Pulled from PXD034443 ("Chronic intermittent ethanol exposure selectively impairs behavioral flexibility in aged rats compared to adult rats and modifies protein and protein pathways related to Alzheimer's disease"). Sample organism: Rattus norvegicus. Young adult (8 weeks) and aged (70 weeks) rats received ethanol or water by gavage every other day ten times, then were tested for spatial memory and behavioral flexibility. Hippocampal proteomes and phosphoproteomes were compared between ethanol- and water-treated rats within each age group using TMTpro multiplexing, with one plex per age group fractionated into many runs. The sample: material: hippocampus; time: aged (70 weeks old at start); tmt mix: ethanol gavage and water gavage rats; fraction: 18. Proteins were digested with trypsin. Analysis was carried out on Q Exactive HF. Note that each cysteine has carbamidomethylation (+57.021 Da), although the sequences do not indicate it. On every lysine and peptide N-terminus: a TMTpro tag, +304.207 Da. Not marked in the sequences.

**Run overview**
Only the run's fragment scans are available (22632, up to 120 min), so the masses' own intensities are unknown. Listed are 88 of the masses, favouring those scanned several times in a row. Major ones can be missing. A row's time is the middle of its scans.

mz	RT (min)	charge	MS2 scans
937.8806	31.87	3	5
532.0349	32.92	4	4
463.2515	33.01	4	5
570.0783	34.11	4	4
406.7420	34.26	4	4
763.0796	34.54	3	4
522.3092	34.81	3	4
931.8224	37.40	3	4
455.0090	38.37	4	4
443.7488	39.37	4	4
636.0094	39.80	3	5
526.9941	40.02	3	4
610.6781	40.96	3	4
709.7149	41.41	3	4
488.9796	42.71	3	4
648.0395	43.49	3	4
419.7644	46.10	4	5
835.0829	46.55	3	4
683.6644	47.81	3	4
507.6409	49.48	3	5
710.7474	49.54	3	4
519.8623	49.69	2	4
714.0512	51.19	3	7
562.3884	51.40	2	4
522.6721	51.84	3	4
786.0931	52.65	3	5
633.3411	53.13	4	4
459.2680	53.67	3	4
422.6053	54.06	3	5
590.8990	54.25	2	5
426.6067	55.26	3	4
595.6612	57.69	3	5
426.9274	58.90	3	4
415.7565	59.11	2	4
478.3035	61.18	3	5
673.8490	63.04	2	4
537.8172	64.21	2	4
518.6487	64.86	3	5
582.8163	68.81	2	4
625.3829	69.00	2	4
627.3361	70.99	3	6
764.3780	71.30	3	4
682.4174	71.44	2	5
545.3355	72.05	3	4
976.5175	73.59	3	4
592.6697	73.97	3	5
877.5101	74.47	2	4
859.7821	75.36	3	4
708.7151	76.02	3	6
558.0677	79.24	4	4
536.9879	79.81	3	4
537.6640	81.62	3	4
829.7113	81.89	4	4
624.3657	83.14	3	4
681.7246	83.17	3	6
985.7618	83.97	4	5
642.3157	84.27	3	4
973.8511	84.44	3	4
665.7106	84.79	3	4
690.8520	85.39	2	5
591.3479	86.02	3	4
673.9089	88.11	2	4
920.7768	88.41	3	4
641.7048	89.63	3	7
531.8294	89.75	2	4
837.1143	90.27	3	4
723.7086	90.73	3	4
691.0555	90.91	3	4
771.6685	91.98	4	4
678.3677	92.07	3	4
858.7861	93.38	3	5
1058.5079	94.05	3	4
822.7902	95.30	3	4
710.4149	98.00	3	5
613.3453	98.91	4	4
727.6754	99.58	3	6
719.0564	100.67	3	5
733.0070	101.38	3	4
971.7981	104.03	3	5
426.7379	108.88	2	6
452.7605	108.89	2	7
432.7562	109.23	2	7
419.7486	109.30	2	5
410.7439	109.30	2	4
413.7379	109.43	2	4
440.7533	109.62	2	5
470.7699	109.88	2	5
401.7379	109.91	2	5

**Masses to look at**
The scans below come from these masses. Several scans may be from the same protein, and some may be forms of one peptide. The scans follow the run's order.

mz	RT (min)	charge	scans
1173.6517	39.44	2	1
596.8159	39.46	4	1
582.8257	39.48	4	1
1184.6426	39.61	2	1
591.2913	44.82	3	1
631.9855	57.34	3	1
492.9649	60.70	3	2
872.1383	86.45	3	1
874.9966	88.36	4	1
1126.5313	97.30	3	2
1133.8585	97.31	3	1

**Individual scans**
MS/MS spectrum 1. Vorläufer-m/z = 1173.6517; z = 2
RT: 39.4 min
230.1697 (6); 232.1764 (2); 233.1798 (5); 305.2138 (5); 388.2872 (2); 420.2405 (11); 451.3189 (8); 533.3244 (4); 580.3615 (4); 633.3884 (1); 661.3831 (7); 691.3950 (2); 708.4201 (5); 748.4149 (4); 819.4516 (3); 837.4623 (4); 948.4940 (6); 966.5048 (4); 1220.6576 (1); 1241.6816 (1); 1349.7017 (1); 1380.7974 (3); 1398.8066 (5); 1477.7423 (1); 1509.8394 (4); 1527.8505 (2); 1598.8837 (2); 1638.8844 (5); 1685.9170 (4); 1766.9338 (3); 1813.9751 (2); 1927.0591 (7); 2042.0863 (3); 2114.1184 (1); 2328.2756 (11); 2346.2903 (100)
Match: DLQSAEKEEQEK, 0.99
From: Synaptotagmin-1 (Syt1, P21707)
Marked peaks: 305.2138 (tag ion), 420.2405 (b1), 451.3189 (y1), 533.3244 (b2), 580.3615 (y2), 633.3884 (a3), 661.3831 (b3), 691.3950 (y3-NH3), 708.4201 (y3), 748.4149 (b4), 819.4516 (b5), 837.4623 (y4), 948.4940 (b6), 966.5048 (y5), 1380.7974 (b7), 1398.8066 (y6), 1509.8394 (b8), 1527.8505 (y7), 1598.8837 (y8), 1638.8844 (b9), 1685.9170 (y9), 1766.9338 (b10), 1813.9751 (y10), 1927.0591 (y11), 2346.2903 (precursor)

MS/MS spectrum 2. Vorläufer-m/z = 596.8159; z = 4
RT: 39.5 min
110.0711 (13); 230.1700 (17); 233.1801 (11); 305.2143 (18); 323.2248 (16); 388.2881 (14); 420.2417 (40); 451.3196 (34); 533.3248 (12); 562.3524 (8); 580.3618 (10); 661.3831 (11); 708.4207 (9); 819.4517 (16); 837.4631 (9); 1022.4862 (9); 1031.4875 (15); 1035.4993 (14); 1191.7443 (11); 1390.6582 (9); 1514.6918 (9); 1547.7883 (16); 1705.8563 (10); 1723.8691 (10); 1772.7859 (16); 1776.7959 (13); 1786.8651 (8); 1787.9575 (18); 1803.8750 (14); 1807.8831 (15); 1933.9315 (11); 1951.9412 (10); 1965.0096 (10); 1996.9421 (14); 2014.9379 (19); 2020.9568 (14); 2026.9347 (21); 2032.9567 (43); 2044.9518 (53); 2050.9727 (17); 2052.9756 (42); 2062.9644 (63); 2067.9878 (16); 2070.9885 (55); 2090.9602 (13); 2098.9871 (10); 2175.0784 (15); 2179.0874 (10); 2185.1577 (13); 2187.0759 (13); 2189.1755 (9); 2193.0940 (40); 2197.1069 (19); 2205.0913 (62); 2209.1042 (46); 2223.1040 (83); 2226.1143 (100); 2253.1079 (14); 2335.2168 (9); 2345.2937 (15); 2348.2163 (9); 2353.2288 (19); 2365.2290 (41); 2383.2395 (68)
Relative to scan 1, the neutral mass is about 37.95 Da heavier. Shared peaks include that scan's b1, b2, b3, b5, y1, y2, y3 and y4. Shifted by that mass: scan 1's b8 to 1547.7883, y9 to 1723.8691, y11 to 1965.0096.
Match: DLQSAEKEEQEK with a calcium ion in place of two protons (+37.947 Da); the site is not settled, 0.90
From: Synaptotagmin-1 (Syt1, P21707)
Marked peaks: 305.2143 (tag ion), 420.2417 (b1), 451.3196 (y1), 533.3248 (b2), 562.3524 (y2-H2O), 580.3618 (y2), 661.3831 (b3), 708.4207 (y3), 819.4517 (b5), 837.4631 (y4), 1547.7883 (b8), 1705.8563 (y9-H2O), 1723.8691 (y9), 1786.8651 (b10-H2O), 1933.9315 (b11), 1965.0096 (y11)

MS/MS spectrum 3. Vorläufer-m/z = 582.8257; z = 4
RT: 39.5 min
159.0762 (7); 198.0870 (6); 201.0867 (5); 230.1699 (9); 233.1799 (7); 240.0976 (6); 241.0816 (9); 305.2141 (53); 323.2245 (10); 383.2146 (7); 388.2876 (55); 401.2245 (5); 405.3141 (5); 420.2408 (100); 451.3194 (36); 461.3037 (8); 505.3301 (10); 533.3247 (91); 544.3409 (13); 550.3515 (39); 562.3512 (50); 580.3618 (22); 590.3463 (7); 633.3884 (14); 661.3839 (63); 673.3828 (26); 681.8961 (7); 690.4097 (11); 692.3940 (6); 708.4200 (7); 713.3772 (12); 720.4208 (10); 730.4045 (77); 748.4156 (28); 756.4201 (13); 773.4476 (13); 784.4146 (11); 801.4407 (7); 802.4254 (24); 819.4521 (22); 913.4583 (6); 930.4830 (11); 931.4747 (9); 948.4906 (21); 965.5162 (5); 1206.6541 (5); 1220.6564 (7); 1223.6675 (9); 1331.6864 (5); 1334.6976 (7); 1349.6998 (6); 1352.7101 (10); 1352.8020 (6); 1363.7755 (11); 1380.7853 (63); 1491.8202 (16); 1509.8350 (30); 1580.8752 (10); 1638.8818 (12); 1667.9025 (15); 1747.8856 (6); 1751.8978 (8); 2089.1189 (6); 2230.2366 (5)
Relative to scan 1, the neutral mass is about 18.02 Da lighter. Shared peaks include that scan's b3, b4, b5, b6, b7, b8, b9 and y1. Moved by the same mass: scan 1's y2 to 562.3512, y3 to 690.4097, y8 to 1580.8752, y9 to 1667.9025.
Match: DLQSAEKEEQE(-18.01)K, 0.85 or something unlisted, 0.15
From: Synaptotagmin-1 (Syt1, P21707)
Marked peaks: 159.0762 (internal SA), 201.0867 (internal AE), 240.0976 (internal QE(-18.01)), 305.2141 (tag ion), 401.2245 (y4-H2O^2+), 420.2408 (b1), 451.3194 (y1), 505.3301 (a2), 533.3247 (b2), 544.3409 (y2-H2O), 562.3512 (y2), 633.3884 (a3), 661.3839 (b3), 673.3828 (y3-NH3), 681.8961 (b7-H2O^2+), 690.4097 (y3), 720.4208 (a4), 730.4045 (b4-H2O), 748.4156 (b4), 801.4407 (b5-H2O), 802.4254 (b5-NH3), 819.4521 (b5), 930.4830 (b6-H2O), 931.4747 (b6-NH3), 948.4906 (b6), 1352.8020 (a7), 1363.7755 (b7-NH3), 1380.7853 (b7), 1491.8202 (b8-H2O), 1509.8350 (b8), 1580.8752 (y8), 1638.8818 (b9), 1667.9025 (y9)

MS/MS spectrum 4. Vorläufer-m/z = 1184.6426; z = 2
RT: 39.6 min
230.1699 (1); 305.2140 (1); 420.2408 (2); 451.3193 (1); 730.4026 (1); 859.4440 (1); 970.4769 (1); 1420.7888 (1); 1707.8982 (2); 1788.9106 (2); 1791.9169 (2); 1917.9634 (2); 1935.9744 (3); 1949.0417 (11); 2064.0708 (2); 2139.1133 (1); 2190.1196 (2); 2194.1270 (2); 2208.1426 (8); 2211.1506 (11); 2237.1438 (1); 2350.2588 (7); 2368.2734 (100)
Relative to scan 1, this peptide measures about 21.98 Da heavier. Recurring here: that scan's b1 and y1. Shifted by that mass: that scan's b10 to 1788.9106, y4 to 859.4440, y6 to 1420.7888, y9 to 1707.8982, y11 to 1949.0417.
Match: DLQSAEKEEQEK plus a sodium ion in place of a proton (+21.982 Da), site not determined, 0.90
From: Synaptotagmin-1 (Syt1, P21707)
Marked peaks: 305.2140 (tag ion), 420.2408 (b1), 451.3193 (y1), 730.4026 (b4-H2O), 859.4440 (y4), 970.4769 (y5-H2O), 1420.7888 (y6), 1707.8982 (y9), 1788.9106 (b10), 1917.9634 (b11), 1949.0417 (y11), 2368.2734 (precursor)

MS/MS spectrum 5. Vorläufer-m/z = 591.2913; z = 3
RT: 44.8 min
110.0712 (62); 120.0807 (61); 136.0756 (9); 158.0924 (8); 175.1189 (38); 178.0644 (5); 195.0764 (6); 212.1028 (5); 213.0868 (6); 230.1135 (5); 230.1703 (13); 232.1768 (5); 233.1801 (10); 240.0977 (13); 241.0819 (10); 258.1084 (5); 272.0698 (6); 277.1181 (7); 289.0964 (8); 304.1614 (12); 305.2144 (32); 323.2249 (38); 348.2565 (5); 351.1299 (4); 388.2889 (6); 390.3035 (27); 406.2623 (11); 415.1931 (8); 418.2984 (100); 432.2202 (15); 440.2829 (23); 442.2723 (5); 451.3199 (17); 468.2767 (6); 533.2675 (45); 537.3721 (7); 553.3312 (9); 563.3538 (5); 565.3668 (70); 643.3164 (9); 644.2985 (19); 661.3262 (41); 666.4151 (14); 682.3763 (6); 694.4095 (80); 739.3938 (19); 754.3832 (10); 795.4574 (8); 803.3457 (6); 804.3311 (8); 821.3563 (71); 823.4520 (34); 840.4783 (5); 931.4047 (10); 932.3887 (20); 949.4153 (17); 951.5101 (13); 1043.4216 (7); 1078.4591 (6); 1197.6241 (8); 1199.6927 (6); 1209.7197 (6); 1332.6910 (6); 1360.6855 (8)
Match: IFEEQCQTQER, 0.99
From: Phosphatidylinositol 3-kinase (O55168)
Marked peaks: 120.0807 (imm(F)), 158.0924 (y1-NH3), 175.1189 (y1), 212.1028 (internal QT-H2O), 230.1135 (internal QT), 240.0977 (internal EQ-H2O), 258.1084 (internal EQ), 277.1181 (internal FE), 289.0964 (internal QC), 304.1614 (y2), 305.2144 (tag ion), 390.3035 (a1), 415.1931 (y3-NH3), 418.2984 (b1), 432.2202 (y3), 533.2675 (y4), 537.3721 (a2), 565.3668 (b2), 643.3164 (y5-H2O), 644.2985 (y5-NH3), 661.3262 (y5), 666.4151 (a3), 694.4095 (b3), 795.4574 (a4), 803.3457 (y6-H2O), 804.3311 (y6-NH3), 821.3563 (y6), 823.4520 (b4), 931.4047 (y7-H2O), 932.3887 (y7-NH3), 949.4153 (y7), 951.5101 (b5), 1078.4591 (y8)

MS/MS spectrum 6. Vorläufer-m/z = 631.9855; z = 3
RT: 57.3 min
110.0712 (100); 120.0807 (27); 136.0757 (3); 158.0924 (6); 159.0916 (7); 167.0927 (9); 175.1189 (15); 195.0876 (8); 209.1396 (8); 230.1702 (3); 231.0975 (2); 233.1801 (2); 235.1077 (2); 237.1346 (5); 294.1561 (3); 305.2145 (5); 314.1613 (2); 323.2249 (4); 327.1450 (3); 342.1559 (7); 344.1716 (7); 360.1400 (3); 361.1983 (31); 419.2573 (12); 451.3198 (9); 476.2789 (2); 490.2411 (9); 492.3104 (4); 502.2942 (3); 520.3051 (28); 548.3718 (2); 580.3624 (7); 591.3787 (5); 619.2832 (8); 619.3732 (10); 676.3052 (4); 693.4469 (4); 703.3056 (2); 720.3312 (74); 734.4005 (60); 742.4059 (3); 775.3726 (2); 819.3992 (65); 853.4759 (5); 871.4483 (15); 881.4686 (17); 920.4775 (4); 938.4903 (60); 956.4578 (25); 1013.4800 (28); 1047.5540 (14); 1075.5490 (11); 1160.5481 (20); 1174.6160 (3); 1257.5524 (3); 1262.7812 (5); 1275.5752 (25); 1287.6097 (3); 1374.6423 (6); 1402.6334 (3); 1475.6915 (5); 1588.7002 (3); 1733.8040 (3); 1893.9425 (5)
Match: NTVDFGHVTEEWR, 0.99
From: Synaptotagmin-1 (Syt1, P21707)
Marked peaks: 110.0712 (imm(H)), 120.0807 (imm(F)), 158.0924 (y1-NH3), 159.0916 (imm(W)), 167.0927 (internal GH-CO), 175.1189 (y1), 195.0876 (internal GH), 209.1396 (internal HV-CO), 231.0975 (internal TE), 237.1346 (internal HV), 294.1561 (internal GHV), 305.2145 (tag ion), 342.1559 (internal FGH), 344.1716 (y2-NH3), 360.1400 (internal TEE), 361.1983 (y2), 419.2573 (b1), 490.2411 (y3), 492.3104 (a2), 502.2942 (b2-H2O), 520.3051 (b2), 591.3787 (a3), 619.2832 (y4), 619.3732 (b3), 703.3056 (y5-NH3), 720.3312 (y5), 734.4005 (b4), 819.3992 (y6), 853.4759 (a5), 881.4686 (b5), 920.4775 (b6-H2O), 938.4903 (b6), 956.4578 (y7), 1013.4800 (y8), 1047.5540 (a7), 1075.5490 (b7), 1160.5481 (y9), 1174.6160 (b8), 1275.5752 (y10), 1374.6423 (y11), 1475.6915 (y12), 1893.9425 (precursor)

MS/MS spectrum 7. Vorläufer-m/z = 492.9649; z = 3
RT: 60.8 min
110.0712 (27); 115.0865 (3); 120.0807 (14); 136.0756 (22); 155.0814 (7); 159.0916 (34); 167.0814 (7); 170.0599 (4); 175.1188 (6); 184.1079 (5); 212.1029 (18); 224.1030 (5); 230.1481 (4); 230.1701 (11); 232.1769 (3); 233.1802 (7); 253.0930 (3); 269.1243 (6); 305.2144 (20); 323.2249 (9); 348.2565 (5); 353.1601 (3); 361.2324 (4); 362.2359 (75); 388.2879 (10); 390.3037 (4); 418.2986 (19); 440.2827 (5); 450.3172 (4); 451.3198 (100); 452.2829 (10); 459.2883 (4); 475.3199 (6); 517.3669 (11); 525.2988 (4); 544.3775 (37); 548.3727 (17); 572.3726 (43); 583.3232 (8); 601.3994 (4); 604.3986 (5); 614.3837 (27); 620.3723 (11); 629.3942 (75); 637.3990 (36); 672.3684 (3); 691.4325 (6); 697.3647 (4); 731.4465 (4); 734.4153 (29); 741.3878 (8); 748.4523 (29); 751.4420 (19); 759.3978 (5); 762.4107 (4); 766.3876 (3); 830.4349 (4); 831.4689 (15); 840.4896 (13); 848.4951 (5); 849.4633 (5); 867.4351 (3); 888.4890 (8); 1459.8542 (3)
Match: GPLGPNWK, 0.99
From: Phosphatidylinositol transfer protein beta isoform (Pitpnb, P53812) (or a close relative)
Marked peaks: 155.0814 (internal GP), 159.0916 (imm(W)), 184.1079 (internal PN-CO), 212.1029 (internal PN), 269.1243 (internal GPN), 305.2144 (tag ion), 362.2359 (b1), 451.3198 (y1), 459.2883 (b2), 544.3775 (a3), 572.3726 (b3), 601.3994 (a4), 620.3723 (y2-NH3), 629.3942 (b4), 637.3990 (y2), 734.4153 (y3-NH3), 751.4420 (y3), 831.4689 (y4-NH3), 840.4896 (b6), 848.4951 (y4), 888.4890 (y5-NH3)

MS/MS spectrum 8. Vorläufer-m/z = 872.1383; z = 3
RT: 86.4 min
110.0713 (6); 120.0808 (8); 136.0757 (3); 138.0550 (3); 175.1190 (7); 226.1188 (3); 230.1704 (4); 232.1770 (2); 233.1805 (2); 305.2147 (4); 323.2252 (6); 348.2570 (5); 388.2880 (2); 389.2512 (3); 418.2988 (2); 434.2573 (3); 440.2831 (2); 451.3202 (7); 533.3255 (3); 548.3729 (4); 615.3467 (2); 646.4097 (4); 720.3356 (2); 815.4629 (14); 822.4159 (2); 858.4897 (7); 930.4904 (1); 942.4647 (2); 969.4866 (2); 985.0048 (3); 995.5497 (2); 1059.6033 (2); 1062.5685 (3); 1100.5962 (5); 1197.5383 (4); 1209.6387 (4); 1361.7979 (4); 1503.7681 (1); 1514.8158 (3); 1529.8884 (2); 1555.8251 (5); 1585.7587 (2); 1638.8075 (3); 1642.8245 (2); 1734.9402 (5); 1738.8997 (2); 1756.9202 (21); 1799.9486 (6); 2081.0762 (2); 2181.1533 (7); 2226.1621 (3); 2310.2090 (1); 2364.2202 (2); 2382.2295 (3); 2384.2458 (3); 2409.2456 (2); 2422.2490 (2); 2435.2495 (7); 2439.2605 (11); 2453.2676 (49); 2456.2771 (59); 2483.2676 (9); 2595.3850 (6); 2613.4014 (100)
Match: EVLPDHVGVLEGIDLSPEITR and a sodium ion in place of a proton (+21.982 Da), position not fixed by the fragments, 0.90
From: RCG25289 (Epm2aip1, A6I3J2)
Marked peaks: 110.0713 (imm(H)), 175.1190 (y1), 305.2147 (tag ion), 389.2512 (y3), 434.2573 (b1), 533.3255 (b2), 615.3467 (y5), 646.4097 (b3), 815.4629 (y7), 858.4897 (b5), 930.4904 (y8), 985.0048 (y18^2+), 995.5497 (b6), 1100.5962 (y10), 1503.7681 (y14-NH3), 1514.8158 (b11), 1738.8997 (y16-H2O), 1756.9202 (y16), 1799.9486 (b14), 2181.1533 (y20), 2226.1621 (b18)

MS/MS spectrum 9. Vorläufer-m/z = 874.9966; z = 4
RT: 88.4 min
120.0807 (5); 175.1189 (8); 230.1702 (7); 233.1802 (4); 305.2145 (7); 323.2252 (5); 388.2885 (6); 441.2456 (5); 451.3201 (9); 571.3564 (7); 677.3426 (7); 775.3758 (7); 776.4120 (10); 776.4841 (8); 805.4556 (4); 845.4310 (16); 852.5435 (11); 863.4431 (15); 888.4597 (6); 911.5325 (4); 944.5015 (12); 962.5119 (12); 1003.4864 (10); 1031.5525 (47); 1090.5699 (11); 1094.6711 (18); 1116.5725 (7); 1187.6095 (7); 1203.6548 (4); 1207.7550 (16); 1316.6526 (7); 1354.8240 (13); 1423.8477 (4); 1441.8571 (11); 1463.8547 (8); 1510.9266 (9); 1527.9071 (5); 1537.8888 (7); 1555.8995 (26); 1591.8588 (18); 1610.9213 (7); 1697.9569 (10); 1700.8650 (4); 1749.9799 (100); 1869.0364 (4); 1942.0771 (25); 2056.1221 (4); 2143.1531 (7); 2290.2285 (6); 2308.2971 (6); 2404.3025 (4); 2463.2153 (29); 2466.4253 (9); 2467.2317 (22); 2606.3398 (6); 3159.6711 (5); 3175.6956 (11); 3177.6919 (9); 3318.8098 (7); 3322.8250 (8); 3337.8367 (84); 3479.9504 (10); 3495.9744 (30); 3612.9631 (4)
Match: KDLELFSNPFSFKPEYAPISVR, 0.99
From: RCG25289 (Epm2aip1, A6I3J2)
Marked peaks: 120.0807 (imm(F)), 175.1189 (y1), 305.2145 (tag ion), 571.3564 (y5), 805.4556 (y7), 852.5435 (b2), 911.5325 (internal PFSFK), 1031.5525 (y9), 1094.6711 (b4), 1207.7550 (b5), 1354.8240 (b6), 1423.8477 (b7-H2O), 1441.8571 (b7), 1463.8547 (y10), 1527.9071 (a8), 1537.8888 (b8-H2O), 1555.8995 (b8), 1610.9213 (y11), 1697.9569 (y12), 1869.0364 (b11-H2O), 1942.0771 (y14), 2056.1221 (y15), 2143.1531 (y16), 2290.2285 (y17), 2466.4253 (b13)

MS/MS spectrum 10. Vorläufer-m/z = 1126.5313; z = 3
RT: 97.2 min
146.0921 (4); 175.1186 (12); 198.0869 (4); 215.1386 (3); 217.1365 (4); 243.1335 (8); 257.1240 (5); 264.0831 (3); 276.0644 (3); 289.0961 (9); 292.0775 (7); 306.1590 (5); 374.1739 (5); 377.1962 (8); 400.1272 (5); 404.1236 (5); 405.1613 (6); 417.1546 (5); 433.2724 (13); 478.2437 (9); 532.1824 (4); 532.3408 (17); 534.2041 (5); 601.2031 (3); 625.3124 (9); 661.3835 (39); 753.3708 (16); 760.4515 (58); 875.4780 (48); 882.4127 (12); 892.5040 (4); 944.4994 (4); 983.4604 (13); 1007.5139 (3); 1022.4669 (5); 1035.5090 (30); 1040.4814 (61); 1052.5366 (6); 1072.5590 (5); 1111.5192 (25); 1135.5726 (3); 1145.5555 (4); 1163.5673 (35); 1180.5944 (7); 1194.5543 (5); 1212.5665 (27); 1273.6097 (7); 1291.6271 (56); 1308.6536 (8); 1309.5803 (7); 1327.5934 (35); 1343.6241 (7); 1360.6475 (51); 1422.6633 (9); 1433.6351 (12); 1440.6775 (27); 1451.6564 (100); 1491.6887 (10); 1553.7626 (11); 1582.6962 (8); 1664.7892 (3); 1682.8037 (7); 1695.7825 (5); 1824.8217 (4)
Match: QVEVDCQQCMLEILDTAGTEQFTAMR, 0.99
From: Ras-related protein Rap-1A (Rap1a, P62836)
Marked peaks: 175.1186 (y1), 215.1386 (internal LE-CO), 243.1335 (internal LE), 257.1240 (internal QQ), 264.0831 (internal CM-CO), 276.0644 (internal DC), 289.0961 (internal CQ), 292.0775 (internal CM), 306.1590 (y2), 374.1739 (internal MLE), 377.1962 (y3), 404.1236 (internal DCQ), 405.1613 (internal CML), 417.1546 (internal CQQ), 433.2724 (b1), 478.2437 (y4), 532.1824 (internal DCQQ), 532.3408 (b2), 534.2041 (internal CMLE), 625.3124 (y5), 661.3835 (b3), 753.3708 (y6), 760.4515 (b4), 875.4780 (b5), 882.4127 (y7), 983.4604 (y8), 1007.5139 (a6), 1022.4669 (y9-H2O), 1035.5090 (b6), 1040.4814 (y9), 1111.5192 (y10), 1135.5726 (a7), 1145.5555 (b7-H2O), 1163.5673 (b7), 1194.5543 (y11-H2O), 1212.5665 (y11), 1273.6097 (b8-H2O), 1291.6271 (b8), 1309.5803 (y22^2+), 1327.5934 (y12), 1422.6633 (y13-H2O), 1433.6351 (b9-H2O), 1440.6775 (y13), 1451.6564 (b9), 1553.7626 (y14), 1582.6962 (b10), 1664.7892 (y15-H2O), 1682.8037 (y15), 1695.7825 (b11), 1824.8217 (b12)

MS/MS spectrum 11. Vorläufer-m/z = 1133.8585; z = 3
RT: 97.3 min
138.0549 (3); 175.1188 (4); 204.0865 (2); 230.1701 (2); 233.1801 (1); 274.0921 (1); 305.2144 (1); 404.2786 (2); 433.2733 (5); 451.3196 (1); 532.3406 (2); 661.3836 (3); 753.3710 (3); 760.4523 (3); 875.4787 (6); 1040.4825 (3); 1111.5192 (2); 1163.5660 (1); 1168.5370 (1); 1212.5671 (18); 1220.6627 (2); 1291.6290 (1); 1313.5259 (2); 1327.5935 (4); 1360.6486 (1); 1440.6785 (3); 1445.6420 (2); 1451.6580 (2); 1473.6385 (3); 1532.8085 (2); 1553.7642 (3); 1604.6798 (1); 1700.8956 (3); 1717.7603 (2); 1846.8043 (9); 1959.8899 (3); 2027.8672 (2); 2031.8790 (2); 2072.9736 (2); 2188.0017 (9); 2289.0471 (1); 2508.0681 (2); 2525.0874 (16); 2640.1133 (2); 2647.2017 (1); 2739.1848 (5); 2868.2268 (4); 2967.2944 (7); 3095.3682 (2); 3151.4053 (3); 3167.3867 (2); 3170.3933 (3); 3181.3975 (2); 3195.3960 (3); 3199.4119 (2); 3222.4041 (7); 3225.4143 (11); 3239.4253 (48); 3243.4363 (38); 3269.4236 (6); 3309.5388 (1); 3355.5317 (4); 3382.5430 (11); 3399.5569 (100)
Match: not identified

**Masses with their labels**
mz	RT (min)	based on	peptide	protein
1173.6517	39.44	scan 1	DLQSAEKEEQEK	Syt1
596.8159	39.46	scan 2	DLQSAEKEEQEK, carrying a calcium ion in place of two protons (+37.947 Da) at an undetermined site	Syt1
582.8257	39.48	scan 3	DLQSAEKEEQE(-18.01)K	Syt1
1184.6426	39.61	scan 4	DLQSAEKEEQEK + a sodium ion in place of a proton (+21.982 Da) (site open)	Syt1
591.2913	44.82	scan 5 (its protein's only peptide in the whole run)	IFEEQCQTQER	Phosphatidylinositol 3-kinase (O55168) (rests on one peptide)
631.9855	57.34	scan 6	NTVDFGHVTEEWR	Syt1
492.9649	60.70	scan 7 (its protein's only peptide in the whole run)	GPLGPNWK	Pitpnb (or a close relative) (rests on one peptide)
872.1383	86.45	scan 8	EVLPDHVGVLEGIDLSPEITR with a sodium ion in place of a proton (+21.982 Da); the site is not settled	Epm2aip1
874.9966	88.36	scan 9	KDLELFSNPFSFKPEYAPISVR	Epm2aip1
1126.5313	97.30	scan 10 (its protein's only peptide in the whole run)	QVEVDCQQCMLEILDTAGTEQFTAMR	Rap1a (rests on one peptide)
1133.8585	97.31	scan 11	no label	-

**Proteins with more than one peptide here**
- Scans 1, 2, 3, 4 and 6: 2 peptides of Synaptotagmin-1 (Syt1, P21707). These scans cover residues 248-272 of its 421 residues.
- Scans 8 and 9: 2 peptides of RCG25289 (Epm2aip1, A6I3J2). These scans cover residues 132-152 and 484-505 of its 640 residues.